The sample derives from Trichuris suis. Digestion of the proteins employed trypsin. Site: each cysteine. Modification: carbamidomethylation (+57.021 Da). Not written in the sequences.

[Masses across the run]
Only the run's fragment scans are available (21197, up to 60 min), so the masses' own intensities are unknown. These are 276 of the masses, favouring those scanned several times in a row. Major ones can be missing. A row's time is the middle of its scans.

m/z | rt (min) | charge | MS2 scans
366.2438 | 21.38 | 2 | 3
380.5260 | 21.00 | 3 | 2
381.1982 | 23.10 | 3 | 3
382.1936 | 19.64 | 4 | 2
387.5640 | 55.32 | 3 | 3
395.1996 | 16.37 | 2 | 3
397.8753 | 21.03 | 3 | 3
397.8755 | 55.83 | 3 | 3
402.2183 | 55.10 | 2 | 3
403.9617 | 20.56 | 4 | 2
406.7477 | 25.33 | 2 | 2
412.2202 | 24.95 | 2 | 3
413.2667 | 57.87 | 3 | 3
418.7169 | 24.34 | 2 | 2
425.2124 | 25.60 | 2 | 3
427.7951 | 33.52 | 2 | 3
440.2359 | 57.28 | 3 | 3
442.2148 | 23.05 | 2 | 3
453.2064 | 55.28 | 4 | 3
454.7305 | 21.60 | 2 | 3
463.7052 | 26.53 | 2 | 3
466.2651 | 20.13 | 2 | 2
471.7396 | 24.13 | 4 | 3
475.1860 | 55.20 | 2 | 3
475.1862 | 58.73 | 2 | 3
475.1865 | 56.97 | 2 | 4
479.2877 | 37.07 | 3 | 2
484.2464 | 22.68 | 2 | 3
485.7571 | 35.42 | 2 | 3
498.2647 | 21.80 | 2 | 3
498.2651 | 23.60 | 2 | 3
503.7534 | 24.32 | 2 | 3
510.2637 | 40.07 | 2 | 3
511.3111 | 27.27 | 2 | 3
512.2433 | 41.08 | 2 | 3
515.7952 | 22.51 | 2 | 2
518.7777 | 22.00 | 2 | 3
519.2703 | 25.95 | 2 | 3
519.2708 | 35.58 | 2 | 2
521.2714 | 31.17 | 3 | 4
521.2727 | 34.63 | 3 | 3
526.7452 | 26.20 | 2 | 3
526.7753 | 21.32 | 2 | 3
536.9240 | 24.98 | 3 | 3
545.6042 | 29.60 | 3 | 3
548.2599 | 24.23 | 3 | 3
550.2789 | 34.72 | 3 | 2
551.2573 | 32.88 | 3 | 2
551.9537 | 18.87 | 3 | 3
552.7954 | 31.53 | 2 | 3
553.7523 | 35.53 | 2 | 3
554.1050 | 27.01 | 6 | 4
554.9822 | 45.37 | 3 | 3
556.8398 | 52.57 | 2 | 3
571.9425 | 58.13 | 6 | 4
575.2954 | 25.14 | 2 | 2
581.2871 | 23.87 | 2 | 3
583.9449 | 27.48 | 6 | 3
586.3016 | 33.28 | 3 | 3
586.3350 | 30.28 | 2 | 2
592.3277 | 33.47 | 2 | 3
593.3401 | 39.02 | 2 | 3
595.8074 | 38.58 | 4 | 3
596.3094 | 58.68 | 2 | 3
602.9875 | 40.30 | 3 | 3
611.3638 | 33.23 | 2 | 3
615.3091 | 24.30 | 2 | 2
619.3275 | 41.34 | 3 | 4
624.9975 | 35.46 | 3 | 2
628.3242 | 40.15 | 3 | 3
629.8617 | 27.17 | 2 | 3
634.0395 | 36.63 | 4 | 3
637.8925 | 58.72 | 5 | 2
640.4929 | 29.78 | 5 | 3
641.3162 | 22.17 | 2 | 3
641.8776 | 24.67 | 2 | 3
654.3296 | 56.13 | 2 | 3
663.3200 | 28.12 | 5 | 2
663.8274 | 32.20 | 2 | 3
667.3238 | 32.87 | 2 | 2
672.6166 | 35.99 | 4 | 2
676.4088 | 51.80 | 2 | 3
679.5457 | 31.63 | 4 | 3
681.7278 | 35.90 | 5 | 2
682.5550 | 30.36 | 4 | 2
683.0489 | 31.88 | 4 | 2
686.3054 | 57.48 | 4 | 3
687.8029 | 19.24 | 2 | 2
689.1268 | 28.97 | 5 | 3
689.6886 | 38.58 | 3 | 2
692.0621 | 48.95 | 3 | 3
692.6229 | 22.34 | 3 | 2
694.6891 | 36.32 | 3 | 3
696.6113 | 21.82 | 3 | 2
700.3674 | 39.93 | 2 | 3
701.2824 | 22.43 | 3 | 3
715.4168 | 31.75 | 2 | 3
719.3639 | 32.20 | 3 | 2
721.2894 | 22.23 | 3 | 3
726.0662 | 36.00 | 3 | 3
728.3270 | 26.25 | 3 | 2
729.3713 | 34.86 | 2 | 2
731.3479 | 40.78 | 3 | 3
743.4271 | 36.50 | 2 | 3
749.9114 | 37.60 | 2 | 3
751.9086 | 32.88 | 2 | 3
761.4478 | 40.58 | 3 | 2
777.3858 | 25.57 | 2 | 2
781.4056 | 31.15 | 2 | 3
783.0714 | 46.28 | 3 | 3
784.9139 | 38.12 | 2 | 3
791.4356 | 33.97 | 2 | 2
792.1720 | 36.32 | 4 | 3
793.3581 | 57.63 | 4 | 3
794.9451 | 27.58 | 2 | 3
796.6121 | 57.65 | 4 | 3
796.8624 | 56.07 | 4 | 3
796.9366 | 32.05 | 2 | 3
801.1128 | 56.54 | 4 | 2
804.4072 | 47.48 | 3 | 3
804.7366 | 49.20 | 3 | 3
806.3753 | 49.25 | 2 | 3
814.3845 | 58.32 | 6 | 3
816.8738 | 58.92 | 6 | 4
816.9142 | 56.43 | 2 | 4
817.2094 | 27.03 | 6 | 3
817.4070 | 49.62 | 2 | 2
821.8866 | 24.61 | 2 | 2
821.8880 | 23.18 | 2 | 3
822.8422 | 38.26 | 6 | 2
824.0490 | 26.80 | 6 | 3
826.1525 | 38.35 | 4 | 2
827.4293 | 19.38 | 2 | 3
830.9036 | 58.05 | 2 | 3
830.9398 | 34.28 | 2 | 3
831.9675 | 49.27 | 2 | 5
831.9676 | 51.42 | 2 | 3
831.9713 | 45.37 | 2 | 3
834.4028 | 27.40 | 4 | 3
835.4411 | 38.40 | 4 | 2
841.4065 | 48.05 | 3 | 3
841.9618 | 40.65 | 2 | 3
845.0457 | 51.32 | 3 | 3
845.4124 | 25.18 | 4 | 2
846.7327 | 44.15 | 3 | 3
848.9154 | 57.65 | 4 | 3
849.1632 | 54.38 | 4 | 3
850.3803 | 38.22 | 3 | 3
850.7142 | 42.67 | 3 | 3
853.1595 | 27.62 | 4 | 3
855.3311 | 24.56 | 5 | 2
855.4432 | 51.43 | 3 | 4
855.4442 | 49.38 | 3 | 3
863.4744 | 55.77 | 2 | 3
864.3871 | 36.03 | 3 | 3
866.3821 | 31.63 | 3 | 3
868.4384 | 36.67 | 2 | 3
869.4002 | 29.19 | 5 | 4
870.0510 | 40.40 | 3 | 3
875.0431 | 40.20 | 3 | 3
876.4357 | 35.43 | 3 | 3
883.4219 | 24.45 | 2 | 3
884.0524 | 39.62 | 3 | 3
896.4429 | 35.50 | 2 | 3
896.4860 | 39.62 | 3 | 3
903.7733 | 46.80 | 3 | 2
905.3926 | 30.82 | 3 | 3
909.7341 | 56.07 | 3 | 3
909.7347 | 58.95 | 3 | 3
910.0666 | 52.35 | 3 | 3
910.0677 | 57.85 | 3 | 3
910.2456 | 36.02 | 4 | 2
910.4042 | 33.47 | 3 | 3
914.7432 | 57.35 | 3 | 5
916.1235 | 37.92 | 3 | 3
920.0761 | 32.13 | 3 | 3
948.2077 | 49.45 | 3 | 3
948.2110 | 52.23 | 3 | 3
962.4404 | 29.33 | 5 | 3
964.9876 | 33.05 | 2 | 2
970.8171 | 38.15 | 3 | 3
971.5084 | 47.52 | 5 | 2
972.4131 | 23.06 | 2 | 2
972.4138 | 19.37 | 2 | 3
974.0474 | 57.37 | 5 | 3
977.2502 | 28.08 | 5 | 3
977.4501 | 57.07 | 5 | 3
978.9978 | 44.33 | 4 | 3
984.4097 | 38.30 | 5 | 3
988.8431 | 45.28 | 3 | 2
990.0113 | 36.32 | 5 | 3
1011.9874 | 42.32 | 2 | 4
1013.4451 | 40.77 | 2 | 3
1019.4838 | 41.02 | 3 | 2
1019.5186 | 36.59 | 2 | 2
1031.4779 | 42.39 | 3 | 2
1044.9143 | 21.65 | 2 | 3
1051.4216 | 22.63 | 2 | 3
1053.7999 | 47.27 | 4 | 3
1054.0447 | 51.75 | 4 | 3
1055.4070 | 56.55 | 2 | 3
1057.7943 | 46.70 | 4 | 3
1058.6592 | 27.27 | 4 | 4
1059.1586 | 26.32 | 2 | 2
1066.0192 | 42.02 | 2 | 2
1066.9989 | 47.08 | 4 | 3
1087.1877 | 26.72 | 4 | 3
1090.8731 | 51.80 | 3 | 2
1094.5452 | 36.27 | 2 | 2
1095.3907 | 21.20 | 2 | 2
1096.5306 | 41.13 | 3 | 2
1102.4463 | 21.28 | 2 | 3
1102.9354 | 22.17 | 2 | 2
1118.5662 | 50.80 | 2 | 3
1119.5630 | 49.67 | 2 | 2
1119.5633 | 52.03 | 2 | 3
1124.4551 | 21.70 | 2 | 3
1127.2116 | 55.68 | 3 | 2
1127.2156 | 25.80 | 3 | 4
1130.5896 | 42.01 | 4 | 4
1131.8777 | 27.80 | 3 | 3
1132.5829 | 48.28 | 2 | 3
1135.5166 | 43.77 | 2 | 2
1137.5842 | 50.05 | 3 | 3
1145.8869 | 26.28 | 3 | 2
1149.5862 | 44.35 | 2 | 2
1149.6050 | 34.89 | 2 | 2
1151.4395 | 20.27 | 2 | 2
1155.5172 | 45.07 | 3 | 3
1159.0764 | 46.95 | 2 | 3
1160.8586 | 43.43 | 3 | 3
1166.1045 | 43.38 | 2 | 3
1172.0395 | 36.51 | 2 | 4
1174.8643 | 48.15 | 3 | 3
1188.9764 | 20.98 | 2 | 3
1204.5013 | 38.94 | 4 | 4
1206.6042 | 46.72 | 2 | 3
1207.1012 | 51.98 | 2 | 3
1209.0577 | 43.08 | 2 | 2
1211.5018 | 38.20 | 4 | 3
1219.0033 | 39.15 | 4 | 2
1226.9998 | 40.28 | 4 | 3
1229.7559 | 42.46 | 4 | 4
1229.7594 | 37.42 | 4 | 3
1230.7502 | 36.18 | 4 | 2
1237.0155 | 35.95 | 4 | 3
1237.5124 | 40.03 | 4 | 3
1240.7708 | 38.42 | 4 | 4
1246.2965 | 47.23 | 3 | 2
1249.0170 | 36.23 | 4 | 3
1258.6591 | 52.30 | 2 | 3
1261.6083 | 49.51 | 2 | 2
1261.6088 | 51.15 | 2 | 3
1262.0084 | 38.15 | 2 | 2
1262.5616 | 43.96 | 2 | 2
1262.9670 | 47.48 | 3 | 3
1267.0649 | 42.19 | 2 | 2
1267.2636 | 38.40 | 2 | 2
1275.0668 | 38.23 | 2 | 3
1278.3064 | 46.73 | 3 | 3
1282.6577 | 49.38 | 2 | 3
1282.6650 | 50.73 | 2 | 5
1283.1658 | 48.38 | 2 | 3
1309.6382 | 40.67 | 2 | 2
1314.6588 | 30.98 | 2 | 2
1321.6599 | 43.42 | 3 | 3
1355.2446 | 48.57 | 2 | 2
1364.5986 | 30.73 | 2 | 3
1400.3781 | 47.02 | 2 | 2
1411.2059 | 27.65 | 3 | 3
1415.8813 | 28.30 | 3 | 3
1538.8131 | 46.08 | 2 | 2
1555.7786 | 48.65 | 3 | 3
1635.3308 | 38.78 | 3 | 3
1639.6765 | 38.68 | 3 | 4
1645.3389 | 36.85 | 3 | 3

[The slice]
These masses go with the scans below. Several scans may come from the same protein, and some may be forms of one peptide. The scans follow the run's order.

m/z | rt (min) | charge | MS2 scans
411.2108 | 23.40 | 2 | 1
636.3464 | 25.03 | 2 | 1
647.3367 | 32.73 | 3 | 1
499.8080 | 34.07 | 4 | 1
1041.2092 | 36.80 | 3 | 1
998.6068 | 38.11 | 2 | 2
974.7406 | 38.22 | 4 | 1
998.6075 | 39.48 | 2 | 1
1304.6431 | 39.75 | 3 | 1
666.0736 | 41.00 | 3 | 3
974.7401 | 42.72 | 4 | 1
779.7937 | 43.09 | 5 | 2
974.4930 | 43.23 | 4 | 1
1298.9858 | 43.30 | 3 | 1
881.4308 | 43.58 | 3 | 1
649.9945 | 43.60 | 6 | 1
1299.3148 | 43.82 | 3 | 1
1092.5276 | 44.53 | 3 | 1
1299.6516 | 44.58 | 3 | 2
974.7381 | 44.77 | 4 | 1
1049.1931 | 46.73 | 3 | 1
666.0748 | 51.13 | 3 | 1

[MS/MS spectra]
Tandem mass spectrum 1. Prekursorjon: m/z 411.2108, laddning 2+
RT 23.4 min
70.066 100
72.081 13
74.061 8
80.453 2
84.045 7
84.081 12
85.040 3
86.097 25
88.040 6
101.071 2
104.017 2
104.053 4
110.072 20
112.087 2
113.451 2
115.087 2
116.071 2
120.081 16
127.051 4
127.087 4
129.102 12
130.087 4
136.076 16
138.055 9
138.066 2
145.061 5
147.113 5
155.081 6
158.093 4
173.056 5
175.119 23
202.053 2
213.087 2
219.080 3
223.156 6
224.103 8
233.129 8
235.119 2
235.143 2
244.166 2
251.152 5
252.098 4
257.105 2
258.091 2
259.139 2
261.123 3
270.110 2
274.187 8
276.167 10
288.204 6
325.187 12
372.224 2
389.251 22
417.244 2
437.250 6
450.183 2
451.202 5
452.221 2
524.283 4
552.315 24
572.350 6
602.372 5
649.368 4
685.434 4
Fragment assignments: y(1) +R 175.119, y(2) +T 276.167, y(3) +L 389.251, y(4) +Y 552.315, y(5) +P 649.368, y(5) 2+ 325.187, b(2) +DG 173.056, b(3) +P 270.110, y(1)-NH3 158.093, y(2)-NH3 259.139, y(3)-NH3 372.224, b(3)-H2O 252.098, a(1) 88.040, a(2) 145.061, internal-GP-CO 127.087, internal-GP 155.081, internal-PY-CO 233.129, internal-PY 261.123, imm. P 70.066, imm. T 74.061, imm. L/I 86.097, imm. R-NH3 112.087, imm. Y 136.076
Best match: DGPYLTR, firm, 99%

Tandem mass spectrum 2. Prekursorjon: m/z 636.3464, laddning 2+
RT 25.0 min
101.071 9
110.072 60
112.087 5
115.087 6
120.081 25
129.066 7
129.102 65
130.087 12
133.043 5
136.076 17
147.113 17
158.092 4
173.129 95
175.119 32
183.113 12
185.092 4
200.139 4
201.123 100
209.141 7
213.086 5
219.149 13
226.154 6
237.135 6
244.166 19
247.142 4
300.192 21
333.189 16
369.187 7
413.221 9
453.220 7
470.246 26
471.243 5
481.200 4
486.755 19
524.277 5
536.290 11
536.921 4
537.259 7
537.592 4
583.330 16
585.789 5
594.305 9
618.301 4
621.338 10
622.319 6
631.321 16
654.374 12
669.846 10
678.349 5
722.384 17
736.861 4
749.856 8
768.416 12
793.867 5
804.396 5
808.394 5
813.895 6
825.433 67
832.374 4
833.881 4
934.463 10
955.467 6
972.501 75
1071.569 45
Fragment assignments: y(1) +R 175.119, y(3) +SA 333.189, y(4) +H 470.246, y(5) +I 583.330, y(6) +A 654.374, y(7) +N 768.416, y(8) +G 825.433, y(8) 2+ 413.221, y(9) +F 972.501, y(9) 2+ 486.755, y(10) +V 1071.569, y(10) 2+ 536.290, b(2) +TV 201.123, b(3) +V 300.192, y(1)-NH3 158.092, y(4)-NH3 453.220, y(9)-NH3 955.467, b(2)-H2O 183.113, a(2) 173.129, internal-VF-CO 219.149, internal-VF 247.142, imm. H 110.072, imm. R-NH3 112.087, imm. F 120.081
Best match: TVVFGNAIHSAR, firm, 99%

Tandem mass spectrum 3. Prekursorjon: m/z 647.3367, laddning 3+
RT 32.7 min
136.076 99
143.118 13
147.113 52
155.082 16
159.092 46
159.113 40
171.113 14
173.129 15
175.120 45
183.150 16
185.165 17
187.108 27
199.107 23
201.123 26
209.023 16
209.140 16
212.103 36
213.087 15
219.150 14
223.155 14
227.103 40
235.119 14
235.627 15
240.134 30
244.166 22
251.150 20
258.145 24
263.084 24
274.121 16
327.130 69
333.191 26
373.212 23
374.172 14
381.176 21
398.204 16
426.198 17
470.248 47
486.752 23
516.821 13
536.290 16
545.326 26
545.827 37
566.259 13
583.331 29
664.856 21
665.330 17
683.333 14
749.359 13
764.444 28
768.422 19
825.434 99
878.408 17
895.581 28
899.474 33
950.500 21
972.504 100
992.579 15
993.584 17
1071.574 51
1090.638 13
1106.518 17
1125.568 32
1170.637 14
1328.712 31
Relative to scan 2, this peptide measures about 668.31 Da heavier. The peaks in common include that scan's y(4), y(5), y(7), y(8), y(9), y(9) 2+, y(10) and y(10) 2+.
Fragment assignments: y(1) +R 175.120, y(3) +SA 333.191, y(4) +H 470.248, y(4) 2+ 235.627, y(5) +I 583.331, y(7) +NA 768.422, y(8) +G 825.434, y(9) +F 972.504, y(9) 2+ 486.752, y(10) +V 1071.574, y(10) 2+ 536.290, y(11) +V 1170.637, y(13) +GT 1328.712, y(13) 2+ 664.856, b(2) +VS 187.108, b(4) +PN 398.204, b(4)-NH3 381.176, b(10)-H2O 950.500, a(2) 159.113, internal-VGT-H2O 240.134, internal-VGT 258.145, internal-PND 327.130, internal-PNDV 426.198
Best match: VSPNDVGTVVFGNAIHSAR, firm, 99%

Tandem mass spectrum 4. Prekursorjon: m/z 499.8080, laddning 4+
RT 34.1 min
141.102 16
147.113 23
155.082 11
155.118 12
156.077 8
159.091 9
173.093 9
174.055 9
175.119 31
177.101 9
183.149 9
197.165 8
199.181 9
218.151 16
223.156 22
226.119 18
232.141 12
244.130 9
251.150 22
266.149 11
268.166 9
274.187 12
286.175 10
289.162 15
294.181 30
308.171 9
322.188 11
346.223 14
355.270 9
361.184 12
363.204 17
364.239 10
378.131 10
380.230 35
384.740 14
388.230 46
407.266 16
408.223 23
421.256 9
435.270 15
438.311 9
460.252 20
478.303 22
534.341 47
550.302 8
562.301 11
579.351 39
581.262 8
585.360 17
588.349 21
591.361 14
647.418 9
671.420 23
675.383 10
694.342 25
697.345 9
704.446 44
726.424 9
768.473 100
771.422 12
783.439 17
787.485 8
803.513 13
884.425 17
Fragment assignments: y(1) +R 175.119, y(2) +N 289.162, y(3) +V 388.230, y(6) +GLI 671.420, y(7) +P 768.473, y(7) 2+ 384.740, b(2) +HI 251.150, b(5) +LLG 534.341, b(6) +I 647.418, b(7) +G 704.446, b(8) +V 803.513, y(11)-H2O 2+ 588.349, b(3)-H2O 346.223, a(2) 223.156, internal-PGL 268.166
Best match: HILLGIGVPQTVPGLIVNR, firm, 99%

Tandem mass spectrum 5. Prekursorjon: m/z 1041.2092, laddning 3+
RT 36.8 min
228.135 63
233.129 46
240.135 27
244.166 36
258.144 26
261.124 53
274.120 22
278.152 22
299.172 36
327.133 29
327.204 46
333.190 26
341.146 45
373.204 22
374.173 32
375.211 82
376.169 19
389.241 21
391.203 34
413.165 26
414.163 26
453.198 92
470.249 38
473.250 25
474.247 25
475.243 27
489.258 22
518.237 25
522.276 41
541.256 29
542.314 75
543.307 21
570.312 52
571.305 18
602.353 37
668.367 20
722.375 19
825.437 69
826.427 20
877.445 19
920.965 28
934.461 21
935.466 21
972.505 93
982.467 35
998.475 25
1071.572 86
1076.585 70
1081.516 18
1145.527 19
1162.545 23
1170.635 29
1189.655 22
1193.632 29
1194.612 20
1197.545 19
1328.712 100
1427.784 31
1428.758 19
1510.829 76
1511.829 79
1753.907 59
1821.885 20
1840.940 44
Against scan 3, this peptide measures about 1181.62 Da heavier. Shared peaks include scan 3's y(3), y(4), y(8), y(9), y(10), y(11) and y(13).
Fragment assignments: y(3) +SAR 333.190, y(4) +H 470.249, y(8) 825.437, y(9) +F 972.505, y(10) +V 1071.572, y(11) +V 1170.635, y(13) +GT 1328.712, y(14) +V 1427.784, y(17) +PND 1753.907, y(18) +S 1840.940, y(18) 2+ 920.965, b(3) +GVA 228.135, b(4) +V 327.204, internal-VGT-H2O 240.135, internal-VGT 258.144, internal-VAQ 299.172, internal-PND 327.133, internal-SPND 414.163
Best match: GVAVAQAALQESGVSPNDVGTVVFGNAIHSAR, good, 90%

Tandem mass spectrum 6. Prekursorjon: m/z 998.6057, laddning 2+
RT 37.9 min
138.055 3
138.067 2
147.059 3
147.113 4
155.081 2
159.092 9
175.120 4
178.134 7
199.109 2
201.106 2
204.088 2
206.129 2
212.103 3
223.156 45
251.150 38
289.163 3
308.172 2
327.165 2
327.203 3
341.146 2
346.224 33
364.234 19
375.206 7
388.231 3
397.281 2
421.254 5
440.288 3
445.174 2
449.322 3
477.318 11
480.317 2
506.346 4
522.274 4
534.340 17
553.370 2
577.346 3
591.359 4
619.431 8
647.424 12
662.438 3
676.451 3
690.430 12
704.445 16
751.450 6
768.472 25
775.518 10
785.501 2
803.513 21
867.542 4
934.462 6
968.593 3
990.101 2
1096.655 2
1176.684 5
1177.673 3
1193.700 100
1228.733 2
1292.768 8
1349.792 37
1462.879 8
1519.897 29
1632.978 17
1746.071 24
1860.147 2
The same neutral mass as scan 4, in a different charge state, but 4 min later. Recurring here: that scan's b(5), b(6), b(7), b(8), y(1), y(2), y(3) and y(7).
Fragment assignments: y(1) +R 175.120, y(2) +N 289.163, y(3) +V 388.231, y(7) 768.472, y(8) +V 867.542, y(9) +T 968.593, y(10) +Q 1096.655, y(11) +P 1193.700, y(12) +V 1292.768, y(13) +G 1349.792, y(14) +I 1462.879, y(15) +G 1519.897, y(16) +L 1632.978, y(17) +L 1746.071, b(2) +HI 251.150, b(3) +L 364.234, b(4) +L 477.318, b(5) +G 534.340, b(6) +I 647.424, b(7) +G 704.445, b(8) +V 803.513, b(12) 1228.733, y(7)-NH3 751.450, y(11)-NH3 1176.684, b(3)-H2O 346.224, b(8)-H2O 785.501, a(2) 223.156, a(4) 449.322, a(5) 506.346, a(6) 619.431, a(7) 676.451, a(8) 775.518, p-NH3 2+ 990.101, internal-PG 155.081, internal-PQT 327.165, internal-IVN 327.203, internal-ILLG 397.281, internal-LIVN 440.288, internal-PGLIV 480.317
Best match: HILLGIGVPQTVPGLIVNR, firm, 99%

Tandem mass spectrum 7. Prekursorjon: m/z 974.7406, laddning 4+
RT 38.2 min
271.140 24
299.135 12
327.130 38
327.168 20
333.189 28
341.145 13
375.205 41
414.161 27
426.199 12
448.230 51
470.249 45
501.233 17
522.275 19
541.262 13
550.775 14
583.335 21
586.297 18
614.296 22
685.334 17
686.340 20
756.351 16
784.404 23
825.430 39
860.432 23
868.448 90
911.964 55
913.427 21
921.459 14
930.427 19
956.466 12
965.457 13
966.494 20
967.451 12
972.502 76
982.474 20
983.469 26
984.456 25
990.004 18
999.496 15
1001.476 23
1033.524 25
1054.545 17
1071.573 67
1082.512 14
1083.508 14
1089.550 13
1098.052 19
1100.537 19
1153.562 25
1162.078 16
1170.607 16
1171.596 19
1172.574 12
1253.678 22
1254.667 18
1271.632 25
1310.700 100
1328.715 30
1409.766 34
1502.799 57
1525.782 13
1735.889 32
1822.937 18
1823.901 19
Compared with scan 5, the neutral mass is about 774.33 Da heavier. Shared peaks include scan 5's y(3), y(4), y(8), y(9), y(10) and y(13).
Fragment assignments: y(3) +SAR 333.189, y(4) +H 470.249, y(5) +I 583.335, y(8) +GNA 825.430, y(9) +F 972.502, y(10) +V 1071.573, y(13) +GTV 1328.715, y(18) 2+ 921.459, y(20) 2+ +GV 999.496, b(9) 930.427, b(10) +A 1001.476, b(11) +V 1100.537, b(12) +A 1171.596, y(10)-NH3 1054.545, y(12)-H2O 1253.678, y(12)-NH3 1254.667, y(13)-H2O 1310.700, y(14)-H2O 1409.766, y(15)-NH3 1525.782, y(18)-H2O 1823.901, b(3)-H2O 299.135, b(10)-H2O 983.469, b(10)-NH3 984.456, b(11)-H2O 1082.512, b(11)-NH3 1083.508, b(12)-H2O 1153.562, internal-AQA 271.140, internal-PTQ 327.168, internal-PTQMGV 614.296
Best match: NTTPTQMGVAVAQAALQESGVSPN(+0.98)DVGTVVFGNAIHSAR, tentative, 50%; alternatively NTTPTQMGVAVAQAALQESGVSPNDVGTVVFGNAIHSAR as its M+1 isotope, speculative, 20%; alternatively NTTPTQMGVAVAQ(+0.98)AALQESGVSPNDVGTVVFGNAIHSAR, speculative, 5%; alternatively something unlisted, speculative, 25%

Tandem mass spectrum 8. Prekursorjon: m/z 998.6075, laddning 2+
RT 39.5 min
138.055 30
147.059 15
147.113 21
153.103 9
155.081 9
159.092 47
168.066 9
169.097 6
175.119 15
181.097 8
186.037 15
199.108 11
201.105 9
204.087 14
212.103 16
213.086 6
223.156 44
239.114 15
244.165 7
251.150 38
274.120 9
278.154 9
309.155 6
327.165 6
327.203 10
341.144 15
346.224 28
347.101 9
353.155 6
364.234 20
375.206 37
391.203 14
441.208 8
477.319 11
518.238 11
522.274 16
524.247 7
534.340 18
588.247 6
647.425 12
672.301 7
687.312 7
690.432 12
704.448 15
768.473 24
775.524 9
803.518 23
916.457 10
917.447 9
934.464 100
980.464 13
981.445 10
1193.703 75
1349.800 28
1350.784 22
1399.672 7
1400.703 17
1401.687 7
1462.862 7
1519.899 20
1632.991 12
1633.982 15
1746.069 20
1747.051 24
The same neutral mass as scan 4, at another charge, but 5 min later. Recurring here: scan 4's b(2), b(5), b(6), b(7), b(8), y(1) and y(7).
Fragment assignments: y(1) +R 175.119, y(7) 768.473, y(11) 1193.703, y(13) +GV 1349.800, y(15) +GI 1519.899, y(16) +L 1632.991, y(17) +L 1746.069, b(2) +HI 251.150, b(3) +L 364.234, b(4) +L 477.319, b(5) +G 534.340, b(6) +I 647.425, b(7) +G 704.448, b(8) +V 803.518, b(3)-H2O 346.224, a(2) 223.156, a(8) 775.524, internal-PQT-H2O 309.155, internal-PQT 327.165, internal-IVN 327.203, y(16) isotope 1633.982
Best match: HILLGIGVPQTVPGLIVNR, firm, 99%

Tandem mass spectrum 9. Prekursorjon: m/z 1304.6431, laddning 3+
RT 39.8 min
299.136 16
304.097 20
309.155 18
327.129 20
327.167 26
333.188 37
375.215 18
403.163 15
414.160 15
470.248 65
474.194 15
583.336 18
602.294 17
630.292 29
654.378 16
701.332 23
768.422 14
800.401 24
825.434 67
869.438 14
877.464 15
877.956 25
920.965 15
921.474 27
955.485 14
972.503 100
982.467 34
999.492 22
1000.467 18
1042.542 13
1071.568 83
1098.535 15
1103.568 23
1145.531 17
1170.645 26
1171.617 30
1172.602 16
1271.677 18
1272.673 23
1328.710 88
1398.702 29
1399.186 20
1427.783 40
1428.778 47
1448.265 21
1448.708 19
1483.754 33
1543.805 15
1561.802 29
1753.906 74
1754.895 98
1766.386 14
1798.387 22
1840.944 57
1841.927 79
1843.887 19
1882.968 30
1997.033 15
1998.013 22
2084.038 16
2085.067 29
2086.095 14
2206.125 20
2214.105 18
Fragment assignments: y(3) +SAR 333.188, y(4) +H 470.248, y(5) +I 583.336, y(6) +A 654.378, y(7) +N 768.422, y(8) +G 825.434, y(9) +F 972.503, y(10) +V 1071.568, y(11) +V 1170.645, y(12) +T 1271.677, y(13) +G 1328.710, y(14) +V 1427.783, y(17) +PND 1753.906, y(17) 2+ 877.464, y(18) +S 1840.944, y(18) 2+ 920.965, y(20) +GV 1997.033, y(21) +S 2084.038, y(21) 2+ 1042.542, y(28) 2+ 1398.702, y(30) 2+ +AV 1483.754, y(32) 2+ +GV 1561.802, y(36) 2+ 1798.387, y(9)-NH3 955.485, b(3)-H2O 299.136, b(11)-H2O 1098.535, internal-PTQ-H2O 309.155, internal-PND 327.129, internal-PTQ 327.167, internal-SPND 414.160, internal-PTQM(+15.99)GV 630.292, y(18) 2+ isotope 921.474, y(12) isotope 1272.673, y(14) isotope 1428.778, y(17) isotope 1754.895
Best match: NTTPTQM(+15.99)GVAVAQ(+0.98)AALQESGVSPNDVGTVVFGNAIHSAR, tentative, 45%; alternatively NTTPTQM(+15.99)GVAVAQAALQ(+0.98)ESGVSPNDVGTVVFGNAIHSAR, tentative, 40%; alternatively NTTPTQM(+15.99)GVAVAQAALQESGVSPN(+0.98)DVGTVVFGNAIHSAR, speculative, 5%

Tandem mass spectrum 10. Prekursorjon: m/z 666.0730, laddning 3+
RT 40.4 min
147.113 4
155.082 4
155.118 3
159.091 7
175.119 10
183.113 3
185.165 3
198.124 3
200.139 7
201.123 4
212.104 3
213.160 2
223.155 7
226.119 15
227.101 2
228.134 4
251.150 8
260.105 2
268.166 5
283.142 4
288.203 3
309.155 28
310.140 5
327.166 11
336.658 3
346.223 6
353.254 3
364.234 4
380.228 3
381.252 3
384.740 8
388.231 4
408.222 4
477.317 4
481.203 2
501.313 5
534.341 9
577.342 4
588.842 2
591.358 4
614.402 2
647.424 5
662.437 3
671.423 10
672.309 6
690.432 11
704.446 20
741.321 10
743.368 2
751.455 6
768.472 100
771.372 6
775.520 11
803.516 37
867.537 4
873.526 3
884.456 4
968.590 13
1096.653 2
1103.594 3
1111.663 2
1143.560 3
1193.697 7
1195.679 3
Same neutral mass as scan 6, in a different charge state, but 3 min later. Shared peaks include that scan's b(8), y(1), y(3), y(7), y(8), y(9), y(10) and y(11).
Fragment assignments: y(1) +R 175.119, y(3) +VN 388.231, y(4) +I 501.313, y(5) +L 614.402, y(6) +G 671.423, y(7) +P 768.472, y(7) 2+ 384.740, y(8) +V 867.537, y(9) +T 968.590, y(10) +Q 1096.653, y(11) +P 1193.697, y(17) 2+ 873.526, b(2) +HI 251.150, b(3) +L 364.234, b(4) +L 477.317, b(5) +G 534.341, b(6) +I 647.424, b(7) +G 704.446, b(8) +V 803.516, y(7)-NH3 751.455, y(11)-NH3 2+ 588.842, b(3)-H2O 346.223, b(11)-H2O 1111.663, a(2) 223.155, a(8) 775.520, internal-PG 155.082, internal-TV-H2O 183.113, internal-IV-CO 185.165, internal-PQ-CO 198.124, internal-TV 201.123, internal-IV 213.160, internal-PQ 226.119, internal-GIG 228.134, internal-PGL 268.166, internal-PQT-H2O 309.155, internal-PQT 327.166, internal-PGLI 381.252
Best match: HILLGIGVPQTVPGLIVNR, firm, 99%

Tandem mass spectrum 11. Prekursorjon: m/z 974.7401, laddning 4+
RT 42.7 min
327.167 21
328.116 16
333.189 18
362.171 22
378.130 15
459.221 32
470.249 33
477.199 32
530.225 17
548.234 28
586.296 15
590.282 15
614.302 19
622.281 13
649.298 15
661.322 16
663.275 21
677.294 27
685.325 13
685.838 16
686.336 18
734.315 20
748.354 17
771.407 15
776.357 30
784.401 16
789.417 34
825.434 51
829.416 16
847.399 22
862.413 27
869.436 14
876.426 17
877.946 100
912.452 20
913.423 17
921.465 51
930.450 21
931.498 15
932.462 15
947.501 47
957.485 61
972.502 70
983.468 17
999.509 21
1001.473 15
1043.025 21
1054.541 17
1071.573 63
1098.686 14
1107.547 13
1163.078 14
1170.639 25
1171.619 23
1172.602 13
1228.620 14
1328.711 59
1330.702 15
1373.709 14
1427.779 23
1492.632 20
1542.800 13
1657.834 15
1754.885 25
Relative to scan 5, the neutral mass is about 774.33 Da heavier. The peaks in common include scan 5's y(3), y(4), y(8), y(9), y(10), y(11), y(13) and y(14).
Fragment assignments: y(3) +SAR 333.189, y(4) +H 470.249, y(8) 825.434, y(9) +F 972.502, y(10) +V 1071.573, y(11) +V 1170.639, y(13) +GT 1328.711, y(14) +V 1427.779, y(15) +D 1542.800, y(16) +N(+0.98) 1657.834, y(16) 2+ 829.416, y(17) +P 1754.885, y(17) 2+ 877.946, y(18) 2+ +S 921.465, y(20) 2+ +GV 999.509, y(21) 2+ +S 1043.025, y(22) 2+ +E 1107.547, b(10) 1001.473, y(10)-NH3 1054.541, y(17)-NH3 2+ 869.436, y(18)-H2O 2+ 912.452, b(10)-H2O 983.468, internal-PTQ 327.167, internal-PN(+0.98)D 328.116, internal-PTQMGV 614.302
Best match: NTTPTQMGVAVAQAALQESGVSPN(+0.98)DVGTVVFGNAIHSAR, good, 90%

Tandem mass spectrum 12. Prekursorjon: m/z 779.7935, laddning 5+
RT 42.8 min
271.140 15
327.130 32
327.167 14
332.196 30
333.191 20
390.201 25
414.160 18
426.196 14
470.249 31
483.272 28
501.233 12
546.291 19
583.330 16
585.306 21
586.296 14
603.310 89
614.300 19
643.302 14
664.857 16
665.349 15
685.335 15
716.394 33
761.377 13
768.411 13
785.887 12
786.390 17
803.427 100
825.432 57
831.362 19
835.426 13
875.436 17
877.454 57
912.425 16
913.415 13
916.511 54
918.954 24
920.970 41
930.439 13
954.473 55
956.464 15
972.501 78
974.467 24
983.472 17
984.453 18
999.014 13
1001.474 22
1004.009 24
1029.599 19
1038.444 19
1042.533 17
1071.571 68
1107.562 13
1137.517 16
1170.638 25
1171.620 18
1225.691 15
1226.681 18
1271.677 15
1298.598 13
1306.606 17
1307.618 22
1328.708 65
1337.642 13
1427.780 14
Relative to scan 11, the neutral mass is about 1.00 Da lighter. Recurring here: that scan's y(3), y(4), y(8), y(9), y(10), y(11), y(13) and y(14). Shifted by that mass, divided by the ion's charge: that scan's y(17) 2+ to 877.454, y(18) 2+ to 920.970, y(20) 2+ to 999.014, y(21) 2+ to 1042.533.
Fragment assignments: y(3) +SAR 333.191, y(4) +H 470.249, y(5) +I 583.330, y(7) +NA 768.411, y(8) +G 825.432, y(9) +F 972.501, y(10) +V 1071.571, y(11) +V 1170.638, y(12) +T 1271.677, y(13) +G 1328.708, y(13) 2+ 664.857, y(14) +V 1427.780, y(17) 2+ +PND 877.454, y(17) 3+ 585.306, y(18) 2+ +S 920.970, y(20) 2+ +GV 999.014, y(21) 2+ +S 1042.533, b(6) 643.302, b(8) +MG 831.362, b(9) +V 930.439, b(10) +A 1001.474, b(9)-H2O 912.425, b(9)-NH3 913.415, b(10)-NH3 984.453, internal-AQA 271.140, internal-PND 327.130, internal-PTQ 327.167, internal-SPND 414.160, internal-PNDV 426.196, internal-PTQMGV 614.300
Best match: NTTPTQMGVAVAQAALQESGVSPNDVGTVVFGNAIHSAR, firm, 99%
Apparently also in the isolation window: ITFGGTDGPAGFGQLLSLGGVGGEK (3+), giving y(4) 390.201, y(6) 546.291, y(7) 603.310, y(8) 716.394, y(9) 803.427, y(10) 916.511, y(11) 1029.599, b(14) 1306.606

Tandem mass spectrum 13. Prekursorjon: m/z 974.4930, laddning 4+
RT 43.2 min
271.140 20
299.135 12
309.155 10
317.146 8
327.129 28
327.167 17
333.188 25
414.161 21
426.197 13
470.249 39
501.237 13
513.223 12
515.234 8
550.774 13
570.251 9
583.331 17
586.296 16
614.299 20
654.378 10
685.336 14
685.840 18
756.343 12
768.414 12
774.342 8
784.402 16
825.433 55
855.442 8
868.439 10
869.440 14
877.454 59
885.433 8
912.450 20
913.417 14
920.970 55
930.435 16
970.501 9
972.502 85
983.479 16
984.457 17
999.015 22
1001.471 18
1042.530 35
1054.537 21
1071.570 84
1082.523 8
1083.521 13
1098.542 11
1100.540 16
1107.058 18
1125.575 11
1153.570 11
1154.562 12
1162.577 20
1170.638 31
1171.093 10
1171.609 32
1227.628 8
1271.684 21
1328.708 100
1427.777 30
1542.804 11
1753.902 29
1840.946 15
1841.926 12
Same neutral mass as scan 12, at another charge and at about the same time. The peaks in common include that scan's y(11), y(12), y(13), y(14), y(17) 2+, y(18) 2+, y(20) 2+ and y(21) 2+.
Fragment assignments: y(3) +SAR 333.188, y(4) +H 470.249, y(5) +I 583.331, y(7) +NA 768.414, y(8) +G 825.433, y(9) +F 972.502, y(10) +V 1071.570, y(11) +V 1170.638, y(12) +T 1271.684, y(13) +G 1328.708, y(14) +V 1427.777, y(15) +D 1542.804, y(17) +PN 1753.902, y(17) 2+ 877.454, y(18) +S 1840.946, y(18) 2+ 920.970, y(19) 2+ +V 970.501, y(20) 2+ +G 999.015, y(21) 2+ +S 1042.530, y(22) 2+ +E 1107.058, y(24) 2+ +LQ 1227.628, b(3) +NTT 317.146, b(7) 774.342, b(9) +GV 930.435, b(10) +A 1001.471, b(11) +V 1100.540, y(10)-NH3 1054.537, y(18)-NH3 2+ 912.450, y(22)-NH3 2+ 1098.542, y(23)-NH3 2+ 1162.577, b(3)-H2O 299.135, b(9)-NH3 913.417, b(11)-H2O 1082.523, b(11)-NH3 1083.521, b(12)-H2O 1153.570, b(12)-NH3 1154.562, internal-AQA 271.140, internal-PTQ-H2O 309.155, internal-PND 327.129, internal-PTQ 327.167, internal-SPND 414.161, internal-PNDV 426.197, internal-PTQMGV 614.299
Best match: NTTPTQMGVAVAQAALQESGVSPNDVGTVVFGNAIHSAR, firm, 99%

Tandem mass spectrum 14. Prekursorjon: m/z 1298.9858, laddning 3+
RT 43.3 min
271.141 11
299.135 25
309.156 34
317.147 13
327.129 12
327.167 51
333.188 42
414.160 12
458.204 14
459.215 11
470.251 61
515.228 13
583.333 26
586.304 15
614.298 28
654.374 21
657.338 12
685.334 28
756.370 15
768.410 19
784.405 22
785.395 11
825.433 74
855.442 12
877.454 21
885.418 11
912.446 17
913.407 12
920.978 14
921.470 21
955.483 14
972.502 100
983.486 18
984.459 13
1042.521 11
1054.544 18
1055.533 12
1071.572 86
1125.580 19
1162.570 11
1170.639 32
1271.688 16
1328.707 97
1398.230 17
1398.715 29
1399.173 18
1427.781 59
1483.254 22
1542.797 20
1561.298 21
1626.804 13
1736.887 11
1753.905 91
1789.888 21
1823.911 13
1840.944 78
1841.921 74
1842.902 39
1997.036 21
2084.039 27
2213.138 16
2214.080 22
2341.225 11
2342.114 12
Same neutral mass as scan 12, at another charge and at about the same time. The peaks in common include scan 12's y(10), y(11), y(12), y(13), y(14), y(17) 2+, y(18) 2+ and y(21) 2+.
Fragment assignments: y(3) +SAR 333.188, y(4) +H 470.251, y(5) +I 583.333, y(6) +A 654.374, y(7) +N 768.410, y(8) +G 825.433, y(9) +F 972.502, y(10) +V 1071.572, y(11) +V 1170.639, y(12) +T 1271.688, y(13) +G 1328.707, y(14) +V 1427.781, y(15) +D 1542.797, y(17) +PN 1753.905, y(17) 2+ 877.454, y(18) +S 1840.944, y(18) 2+ 920.978, y(20) +GV 1997.036, y(21) +S 2084.039, y(21) 2+ 1042.521, y(22) +E 2213.138, y(28) 2+ 1398.230, y(30) 2+ +AV 1483.254, y(32) 2+ +GV 1561.298, y(33) 2+ +M 1626.804, y(36) 2+ +PTQ 1789.888, b(3) +NTT 317.147, y(9)-NH3 955.483, y(10)-NH3 1054.544, y(17)-NH3 1736.887, y(18)-NH3 1823.911, y(18)-NH3 2+ 912.446, y(23)-NH3 2+ 1162.570, b(3)-H2O 299.135, b(9)-NH3 913.407, b(10)-NH3 984.459, internal-AQA 271.141, internal-PTQ-H2O 309.156, internal-PND 327.129, internal-PTQ 327.167, internal-SPND 414.160, internal-PTQMG 515.228, internal-PTQMGV 614.298
Best match: NTTPTQMGVAVAQAALQESGVSPNDVGTVVFGNAIHSAR, firm, 99%

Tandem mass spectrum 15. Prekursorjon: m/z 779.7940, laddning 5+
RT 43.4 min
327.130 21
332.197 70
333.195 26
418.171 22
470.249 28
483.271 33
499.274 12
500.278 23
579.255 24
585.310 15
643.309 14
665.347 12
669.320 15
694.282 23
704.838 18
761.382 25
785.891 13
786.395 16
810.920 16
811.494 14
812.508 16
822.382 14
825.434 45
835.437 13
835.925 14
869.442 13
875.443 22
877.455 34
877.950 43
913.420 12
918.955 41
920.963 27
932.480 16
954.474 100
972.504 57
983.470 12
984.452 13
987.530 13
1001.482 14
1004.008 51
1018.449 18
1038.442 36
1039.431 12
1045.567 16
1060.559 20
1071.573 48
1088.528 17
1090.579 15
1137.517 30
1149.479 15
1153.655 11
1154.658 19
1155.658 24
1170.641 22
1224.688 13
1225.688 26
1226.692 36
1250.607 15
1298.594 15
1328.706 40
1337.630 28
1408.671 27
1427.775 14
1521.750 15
The same neutral mass as scan 14, at another charge and at about the same time. The peaks in common include scan 14's y(8), y(9), y(10), y(11), y(13), y(14), y(17) 2+ and y(18) 2+.
Fragment assignments: y(3) +SAR 333.195, y(4) +H 470.249, y(8) 825.434, y(9) +F 972.504, y(10) +V 1071.573, y(11) +V 1170.641, y(13) +GT 1328.706, y(14) +V 1427.775, y(17) 2+ +PND 877.455, y(17) 3+ 585.310, y(18) 2+ +S 920.963, y(28) 3+ 932.480, b(6) 643.309, b(10) 1001.482, y(9)-H2O 954.474, b(9)-NH3 913.420, b(10)-H2O 983.470, b(10)-NH3 984.452, internal-PND 327.130, y(17) 2+ isotope 877.950
Best match: NTTPTQMGVAVAQAALQESGVSPNDVGTVVFGNAIHSAR, good, 90%

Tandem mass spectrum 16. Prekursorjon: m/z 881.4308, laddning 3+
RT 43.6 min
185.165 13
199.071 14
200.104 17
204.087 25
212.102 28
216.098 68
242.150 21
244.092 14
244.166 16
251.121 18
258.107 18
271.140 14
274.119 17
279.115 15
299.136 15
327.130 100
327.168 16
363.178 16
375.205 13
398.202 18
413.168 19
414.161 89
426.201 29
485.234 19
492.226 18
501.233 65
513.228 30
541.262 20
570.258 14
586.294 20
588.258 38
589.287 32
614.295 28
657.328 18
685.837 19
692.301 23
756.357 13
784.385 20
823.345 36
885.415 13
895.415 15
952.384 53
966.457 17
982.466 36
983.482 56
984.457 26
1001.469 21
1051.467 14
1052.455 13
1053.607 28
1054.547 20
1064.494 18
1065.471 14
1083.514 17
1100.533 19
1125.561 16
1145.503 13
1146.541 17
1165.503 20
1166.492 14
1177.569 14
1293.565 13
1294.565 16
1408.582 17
Relative to scan 13, the neutral mass is about 1252.67 Da lighter. Recurring here: that scan's b(10) and b(11). Moved by the same mass: scan 13's y(17) to 501.233 (y(5) here).
Fragment assignments: y(5) 501.233, y(6) +S 588.258, b(2) +NT 216.098, b(10) 1001.469, b(11) +V 1100.533, y(6)-H2O 570.258, b(2)-NH3 199.071, b(3)-H2O 299.136, b(10)-NH3 984.457, b(11)-NH3 1083.514
Best match: NTTPTQMGVAVAQAALQESGVSPNDVG, tentative, 60%; alternatively something unlisted, tentative, 40%

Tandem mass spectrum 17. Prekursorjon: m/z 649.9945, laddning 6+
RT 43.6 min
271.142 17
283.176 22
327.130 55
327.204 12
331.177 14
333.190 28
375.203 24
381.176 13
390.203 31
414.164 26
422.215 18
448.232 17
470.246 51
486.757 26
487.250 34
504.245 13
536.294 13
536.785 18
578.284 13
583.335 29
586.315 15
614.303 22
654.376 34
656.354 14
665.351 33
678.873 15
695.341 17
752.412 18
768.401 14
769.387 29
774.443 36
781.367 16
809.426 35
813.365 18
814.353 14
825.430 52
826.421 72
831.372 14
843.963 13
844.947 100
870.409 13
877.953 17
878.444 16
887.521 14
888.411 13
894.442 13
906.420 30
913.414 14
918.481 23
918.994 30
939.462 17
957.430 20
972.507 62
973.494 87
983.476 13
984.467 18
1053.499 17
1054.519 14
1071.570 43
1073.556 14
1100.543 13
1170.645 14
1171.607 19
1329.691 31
The same neutral mass as scan 12, in a different charge state. Recurring here: scan 12's y(3), y(4), y(5), y(7), y(8), y(9), y(10) and y(11).
Fragment assignments: y(3) +SAR 333.190, y(4) +H 470.246, y(5) +I 583.335, y(6) +A 654.376, y(7) +N 768.401, y(8) +G 825.430, y(9) +F 972.507, y(9) 2+ 486.757, y(10) +V 1071.570, y(10) 2+ 536.294, y(11) +V 1170.645, b(8) 831.372, b(11) +VAV 1100.543, y(13)-NH3 2+ 656.354, b(8)-H2O 813.365, b(8)-NH3 814.353, b(9)-NH3 913.414, b(10)-H2O 983.476, b(10)-NH3 984.467, internal-AQA 271.142, internal-PND 327.130, internal-GVAV 327.204, internal-SPND 414.164, internal-PTQMGV 614.303
Best match: NTTPTQMGVAVAQAALQESGVSPNDVGTVVFGNAIHSAR, good, 90%

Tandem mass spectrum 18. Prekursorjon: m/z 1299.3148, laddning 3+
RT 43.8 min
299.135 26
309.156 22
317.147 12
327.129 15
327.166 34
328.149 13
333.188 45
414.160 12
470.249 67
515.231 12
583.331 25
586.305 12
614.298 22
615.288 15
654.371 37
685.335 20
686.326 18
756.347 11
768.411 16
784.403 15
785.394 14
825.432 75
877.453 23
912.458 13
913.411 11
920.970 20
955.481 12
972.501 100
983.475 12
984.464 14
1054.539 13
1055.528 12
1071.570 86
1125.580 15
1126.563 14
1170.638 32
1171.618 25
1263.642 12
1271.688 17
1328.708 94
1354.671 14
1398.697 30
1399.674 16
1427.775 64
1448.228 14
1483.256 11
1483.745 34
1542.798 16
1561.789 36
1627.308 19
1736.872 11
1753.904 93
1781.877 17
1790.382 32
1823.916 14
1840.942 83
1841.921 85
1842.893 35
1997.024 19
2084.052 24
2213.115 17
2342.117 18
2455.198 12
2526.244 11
The same neutral mass as scan 11, in a different charge state. A modification may sit on another residue here, which would move the fragments between the two sites. Shared peaks include scan 11's y(4), y(8), y(9), y(10), y(11), y(13), y(14) and y(15).
Fragment assignments: y(3) +SAR 333.188, y(4) +H 470.249, y(5) +I 583.331, y(6) +A 654.371, y(7) +N 768.411, y(8) +G 825.432, y(9) +F 972.501, y(10) +V 1071.570, y(11) +V 1170.638, y(12) +T 1271.688, y(13) +G 1328.708, y(14) +V 1427.775, y(15) +D 1542.798, y(17) +PN 1753.904, y(17) 2+ 877.453, y(18) +S 1840.942, y(18) 2+ 920.970, y(20) +GV 1997.024, y(21) +S 2084.052, y(22) +E 2213.115, y(23) +Q(+0.98) 2342.117, y(24) +L 2455.198, y(25) +A 2526.244, y(25) 2+ 1263.642, y(28) 2+ +AQA 1398.697, y(29) 2+ +V 1448.228, y(30) 2+ +A 1483.745, y(32) 2+ +GV 1561.789, y(33) 2+ +M 1627.308, y(36) 2+ +PTQ 1790.382, b(3) +NTT 317.147, y(9)-NH3 955.481, y(10)-NH3 1054.539, y(17)-NH3 1736.872, y(18)-NH3 1823.916, y(18)-NH3 2+ 912.458, y(27)-NH3 2+ 1354.671, y(36)-NH3 2+ 1781.877, b(3)-H2O 299.135, b(7)-H2O 756.347, b(9)-NH3 913.411, b(10)-H2O 983.475, b(10)-NH3 984.464, internal-PTQ-H2O 309.156, internal-PND 327.129, internal-PTQ 327.166, internal-SPND 414.160, internal-PTQMG 515.231, internal-PTQMGV 614.298
Best match: NTTPTQMGVAVAQAALQ(+0.98)ESGVSPNDVGTVVFGNAIHSAR, fair, 80%; alternatively NTTPTQMGVAVAQ(+0.98)AALQESGVSPNDVGTVVFGNAIHSAR, speculative, 10%

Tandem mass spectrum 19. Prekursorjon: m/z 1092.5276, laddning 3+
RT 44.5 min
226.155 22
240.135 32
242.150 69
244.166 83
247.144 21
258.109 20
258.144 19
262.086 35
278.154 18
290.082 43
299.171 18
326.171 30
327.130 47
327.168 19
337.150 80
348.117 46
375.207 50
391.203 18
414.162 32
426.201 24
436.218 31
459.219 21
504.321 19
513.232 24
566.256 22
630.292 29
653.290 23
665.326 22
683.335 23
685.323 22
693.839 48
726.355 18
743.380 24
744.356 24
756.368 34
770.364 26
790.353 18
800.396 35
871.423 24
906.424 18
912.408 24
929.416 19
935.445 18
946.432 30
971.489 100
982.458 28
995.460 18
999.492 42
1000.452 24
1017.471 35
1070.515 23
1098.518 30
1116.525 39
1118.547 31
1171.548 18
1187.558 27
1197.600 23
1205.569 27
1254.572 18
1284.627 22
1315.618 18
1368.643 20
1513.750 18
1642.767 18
Fragment assignments: y(3) +FGN 337.150, y(4) +V 436.218, y(11) 1118.547, y(12) +S 1205.569, b(7) 790.353, b(9) +GV 946.432, b(10) +A 1017.471, b(11) +V 1116.525, b(12) +A 1187.558, b(13) +Q 1315.618, b(9)-NH3 929.416, b(10)-NH3 1000.452, b(11)-H2O 1098.518, b(14)-H2O 1368.643, internal-VGT-H2O 240.135, internal-AVA 242.150, internal-VGT 258.144, internal-VAQ 299.171, internal-PND 327.130, internal-PTQ 327.168, internal-SPND 414.162, internal-PNDV 426.201, internal-PTQM(+15.99)GV 630.292
Best match: NTTPTQM(+15.99)GVAVAQAALQESGVSPNDVGTVVFGN, good, 85%; alternatively NTTP(+15.99)TQMGVAVAQAALQESGVSPNDVGTVVFGN, speculative, 5%

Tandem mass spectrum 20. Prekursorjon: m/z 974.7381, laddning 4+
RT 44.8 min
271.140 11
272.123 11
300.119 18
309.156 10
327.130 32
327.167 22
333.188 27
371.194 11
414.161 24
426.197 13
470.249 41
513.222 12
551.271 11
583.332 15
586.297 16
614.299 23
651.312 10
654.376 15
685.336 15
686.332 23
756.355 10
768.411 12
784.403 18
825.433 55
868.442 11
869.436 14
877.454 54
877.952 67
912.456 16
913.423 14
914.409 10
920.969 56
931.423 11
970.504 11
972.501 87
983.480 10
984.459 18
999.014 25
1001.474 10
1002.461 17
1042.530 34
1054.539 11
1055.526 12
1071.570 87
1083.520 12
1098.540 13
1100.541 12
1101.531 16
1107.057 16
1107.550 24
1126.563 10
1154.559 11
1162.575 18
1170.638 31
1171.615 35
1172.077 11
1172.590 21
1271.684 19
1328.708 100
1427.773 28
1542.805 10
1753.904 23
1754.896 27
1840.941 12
The same precursor as scan 11, but 2 min later. A modification may sit on another residue here, which would move the fragments between the two sites. The peaks in common include scan 11's y(4), y(8), y(9), y(10), y(11), y(13), y(14) and y(15).
Fragment assignments: y(3) +SAR 333.188, y(4) +H 470.249, y(5) +I 583.332, y(7) +NA 768.411, y(8) +G 825.433, y(9) +F 972.501, y(10) +V 1071.570, y(11) +V 1170.638, y(12) +T 1271.684, y(13) +G 1328.708, y(14) +V 1427.773, y(15) +D 1542.805, y(17) +PN 1753.904, y(17) 2+ 877.454, y(18) +S 1840.941, y(18) 2+ 920.969, y(19) 2+ +V 970.504, y(20) 2+ +G 999.014, y(21) 2+ +S 1042.530, y(22) 2+ +E 1107.057, b(9) 931.423, b(10) +A 1002.461, b(11) +V 1101.531, y(10)-NH3 1054.539, y(17)-H2O 2+ 868.442, y(18)-NH3 2+ 912.456, y(22)-NH3 2+ 1098.540, y(23)-NH3 2+ 1162.575, b(3)-NH3 300.119, b(11)-H2O 1083.520, b(12)-H2O 1154.559, internal-AQA 271.140, internal-DVG 272.123, internal-PND 327.130, internal-LQE 371.194, internal-SPND 414.161, internal-PNDV 426.197, y(17) 2+ isotope 877.952, y(22) 2+ isotope 1107.550, y(17) isotope 1754.896
Best match: NTTPTQ(+0.98)MGVAVAQAALQESGVSPNDVGTVVFGNAIHSAR, tentative, 50%; alternatively N(+0.98)TTPTQMGVAVAQAALQESGVSPNDVGTVVFGNAIHSAR, speculative, 30%; alternatively something unlisted, speculative, 20%

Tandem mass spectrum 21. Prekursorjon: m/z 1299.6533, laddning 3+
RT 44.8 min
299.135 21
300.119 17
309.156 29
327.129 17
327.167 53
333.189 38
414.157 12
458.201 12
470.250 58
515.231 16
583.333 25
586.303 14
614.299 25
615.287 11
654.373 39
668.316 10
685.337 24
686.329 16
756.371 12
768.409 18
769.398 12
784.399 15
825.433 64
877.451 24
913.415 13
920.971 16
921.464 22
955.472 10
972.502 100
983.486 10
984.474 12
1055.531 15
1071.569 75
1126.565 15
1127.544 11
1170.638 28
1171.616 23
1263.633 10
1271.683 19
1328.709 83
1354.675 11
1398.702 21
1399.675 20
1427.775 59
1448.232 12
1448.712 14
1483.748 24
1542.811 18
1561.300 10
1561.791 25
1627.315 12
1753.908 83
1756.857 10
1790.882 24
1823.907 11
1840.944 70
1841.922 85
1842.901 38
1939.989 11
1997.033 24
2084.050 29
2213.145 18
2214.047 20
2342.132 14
Fragment assignments: y(3) +SAR 333.189, y(4) +H 470.250, y(5) +I 583.333, y(6) +A 654.373, y(7) +N 768.409, y(8) +G 825.433, y(9) +F 972.502, y(10) +V 1071.569, y(11) +V 1170.638, y(12) +T 1271.683, y(13) +G 1328.709, y(14) +V 1427.775, y(15) +D 1542.811, y(17) +PN 1753.908, y(17) 2+ 877.451, y(18) +S 1840.944, y(18) 2+ 920.971, y(19) +V 1939.989, y(20) +G 1997.033, y(21) +S 2084.050, y(23) +Q(+0.98)E 2342.132, y(25) 2+ +AL 1263.633, y(28) 2+ +AQA 1398.702, y(29) 2+ +V 1448.232, y(30) 2+ +A 1483.748, y(32) 2+ +GV 1561.791, y(33) 2+ +M 1627.315, y(9)-NH3 955.472, y(18)-NH3 1823.907, y(27)-NH3 2+ 1354.675, b(3)-H2O 299.135, b(3)-NH3 300.119, b(9)-NH3 913.415, internal-PTQ-H2O 309.156, internal-PND 327.129, internal-PTQ 327.167, internal-PTQMG 515.231, internal-PTQMGV 614.299
Best match: NTTPTQMGVAVAQAALQ(+0.98)ESGVSPNDVGTVVFGNAIHSAR as its M+1 isotope, fair, 80%; alternatively NTTPTQMGVAVAQ(+0.98)AALQESGVSPNDVGTVVFGNAIHSAR as its M+1 isotope, speculative, 10%

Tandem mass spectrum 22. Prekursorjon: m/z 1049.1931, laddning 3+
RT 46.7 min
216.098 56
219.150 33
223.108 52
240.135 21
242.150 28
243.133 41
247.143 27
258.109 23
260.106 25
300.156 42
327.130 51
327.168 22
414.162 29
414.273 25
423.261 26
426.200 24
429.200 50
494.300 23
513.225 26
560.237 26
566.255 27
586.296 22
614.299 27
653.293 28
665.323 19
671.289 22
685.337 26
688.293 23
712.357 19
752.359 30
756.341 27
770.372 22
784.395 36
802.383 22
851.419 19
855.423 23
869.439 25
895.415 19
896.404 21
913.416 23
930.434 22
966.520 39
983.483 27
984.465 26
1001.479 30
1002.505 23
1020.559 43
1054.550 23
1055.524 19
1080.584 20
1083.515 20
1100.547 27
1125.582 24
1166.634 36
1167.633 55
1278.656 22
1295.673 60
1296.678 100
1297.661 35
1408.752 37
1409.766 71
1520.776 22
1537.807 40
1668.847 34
Against scan 13, this peptide measures about 749.39 Da lighter. The peaks in common include scan 13's b(9), b(10) and b(11).
Fragment assignments: y(2) +FG 223.108, b(2) +NT 216.098, b(9) 930.434, b(10) +A 1001.479, b(11) +V 1100.547, b(7)-H2O 756.341, b(9)-NH3 913.416, b(10)-NH3 984.465, b(11)-NH3 1083.515
Best match: NTTPTQMGVAVAQAALQESGVSPNDVGTVVFG, tentative, 60%; alternatively something unlisted, tentative, 40%

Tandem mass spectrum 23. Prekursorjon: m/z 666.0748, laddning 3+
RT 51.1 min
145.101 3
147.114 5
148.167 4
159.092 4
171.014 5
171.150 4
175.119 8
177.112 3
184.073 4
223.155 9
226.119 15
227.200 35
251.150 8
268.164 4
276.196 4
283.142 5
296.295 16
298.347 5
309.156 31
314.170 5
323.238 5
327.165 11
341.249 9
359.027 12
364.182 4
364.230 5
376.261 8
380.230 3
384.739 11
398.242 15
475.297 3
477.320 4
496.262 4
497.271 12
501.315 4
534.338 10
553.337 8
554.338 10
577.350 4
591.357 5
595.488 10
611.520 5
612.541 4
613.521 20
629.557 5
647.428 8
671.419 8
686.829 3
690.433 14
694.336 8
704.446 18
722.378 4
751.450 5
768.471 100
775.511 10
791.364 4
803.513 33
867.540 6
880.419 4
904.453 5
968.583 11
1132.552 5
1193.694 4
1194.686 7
The same neutral mass as scan 4, at another charge, but 17 min later. Recurring here: scan 4's b(5), b(6), b(7), b(8), y(1), y(6), y(7) and y(7) 2+.
Fragment assignments: y(1) +R 175.119, y(4) +IVN 501.315, y(6) +GL 671.419, y(7) +P 768.471, y(7) 2+ 384.739, y(8) +V 867.540, y(9) +T 968.583, y(11) +PQ 1193.694, b(2) +HI 251.150, b(3) +L 364.230, b(4) +L 477.320, b(5) +G 534.338, b(6) +I 647.428, b(7) +G 704.446, b(8) +V 803.513, y(7)-NH3 751.450, a(2) 223.155, internal-PQ 226.119, internal-PGL 268.164, internal-PQT-H2O 309.156, internal-PQT 327.165
Best match: HILLGIGVPQTVPGLIVNR, firm, 99%

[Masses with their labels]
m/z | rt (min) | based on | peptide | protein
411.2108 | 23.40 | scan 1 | DGPYLTR | Acetyl-CoA C-acetyltransferase (A0A085NEL3)
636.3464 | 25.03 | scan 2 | TVVFGNAIHSAR | Acetyl-CoA C-acetyltransferase (A0A085NEL3)
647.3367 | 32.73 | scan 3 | VSPNDVGTVVFGNAIHSAR | Acetyl-CoA C-acetyltransferase (A0A085NEL3)
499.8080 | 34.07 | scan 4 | HILLGIGVPQTVPGLIVNR | Acetyl-CoA C-acetyltransferase (A0A085NEL3)
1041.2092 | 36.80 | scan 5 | GVAVAQAALQESGVSPNDVGTVVFGNAIHSAR | Acetyl-CoA C-acetyltransferase (A0A085NEL3)
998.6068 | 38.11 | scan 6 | HILLGIGVPQTVPGLIVNR | Acetyl-CoA C-acetyltransferase (A0A085NEL3)
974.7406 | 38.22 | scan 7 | NTTPTQMGVAVAQAALQESGVSPN(+0.98)DVGTVVFGNAIHSAR (uncertain) | Acetyl-CoA C-acetyltransferase (A0A085NEL3), if the peptide is right
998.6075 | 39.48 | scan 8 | HILLGIGVPQTVPGLIVNR | Acetyl-CoA C-acetyltransferase (A0A085NEL3)
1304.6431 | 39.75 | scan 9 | NTTPTQM(+15.99)GVAVAQ(+0.98)AALQESGVSPNDVGTVVFGNAIHSAR (site uncertain) | Acetyl-CoA C-acetyltransferase (A0A085NEL3)
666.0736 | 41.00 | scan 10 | HILLGIGVPQTVPGLIVNR | Acetyl-CoA C-acetyltransferase (A0A085NEL3)
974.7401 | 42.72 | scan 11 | NTTPTQMGVAVAQAALQESGVSPN(+0.98)DVGTVVFGNAIHSAR | Acetyl-CoA C-acetyltransferase (A0A085NEL3)
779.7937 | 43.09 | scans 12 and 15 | NTTPTQMGVAVAQAALQESGVSPNDVGTVVFGNAIHSAR | Acetyl-CoA C-acetyltransferase (A0A085NEL3)
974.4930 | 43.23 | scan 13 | NTTPTQMGVAVAQAALQESGVSPNDVGTVVFGNAIHSAR | Acetyl-CoA C-acetyltransferase (A0A085NEL3)
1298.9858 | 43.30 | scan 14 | NTTPTQMGVAVAQAALQESGVSPNDVGTVVFGNAIHSAR | Acetyl-CoA C-acetyltransferase (A0A085NEL3)
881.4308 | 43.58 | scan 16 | NTTPTQMGVAVAQAALQESGVSPNDVG (uncertain) | Acetyl-CoA C-acetyltransferase (A0A085NEL3), if the peptide is right
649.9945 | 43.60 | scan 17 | NTTPTQMGVAVAQAALQESGVSPNDVGTVVFGNAIHSAR | Acetyl-CoA C-acetyltransferase (A0A085NEL3)
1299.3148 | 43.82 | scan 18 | NTTPTQMGVAVAQAALQ(+0.98)ESGVSPNDVGTVVFGNAIHSAR (site uncertain) | Acetyl-CoA C-acetyltransferase (A0A085NEL3)
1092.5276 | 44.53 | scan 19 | NTTPTQM(+15.99)GVAVAQAALQESGVSPNDVGTVVFGN (site uncertain) | Acetyl-CoA C-acetyltransferase (A0A085NEL3)
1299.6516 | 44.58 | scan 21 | NTTPTQMGVAVAQAALQ(+0.98)ESGVSPNDVGTVVFGNAIHSAR as its M+1 isotope (uncertain) | Acetyl-CoA C-acetyltransferase (A0A085NEL3)
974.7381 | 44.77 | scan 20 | NTTPTQ(+0.98)MGVAVAQAALQESGVSPNDVGTVVFGNAIHSAR (site uncertain) | Acetyl-CoA C-acetyltransferase (A0A085NEL3)
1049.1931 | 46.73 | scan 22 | NTTPTQMGVAVAQAALQESGVSPNDVGTVVFG (uncertain) | Acetyl-CoA C-acetyltransferase (A0A085NEL3), if the peptide is right
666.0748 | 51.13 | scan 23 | HILLGIGVPQTVPGLIVNR | Acetyl-CoA C-acetyltransferase (A0A085NEL3)

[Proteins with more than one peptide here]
- Scans 1, 2, 3, 4, 5, 6, 8, 9, 10, 11, 12, 13, 14, 15, 17, 18, 19, 20, 21 and 23: 7 peptides of Acetyl-CoA C-acetyltransferase (M513_10372, A0A085NEL3). These scans cover residues 26-90 of its 397 residues. Scans 7, 16 and 22 may belong here too.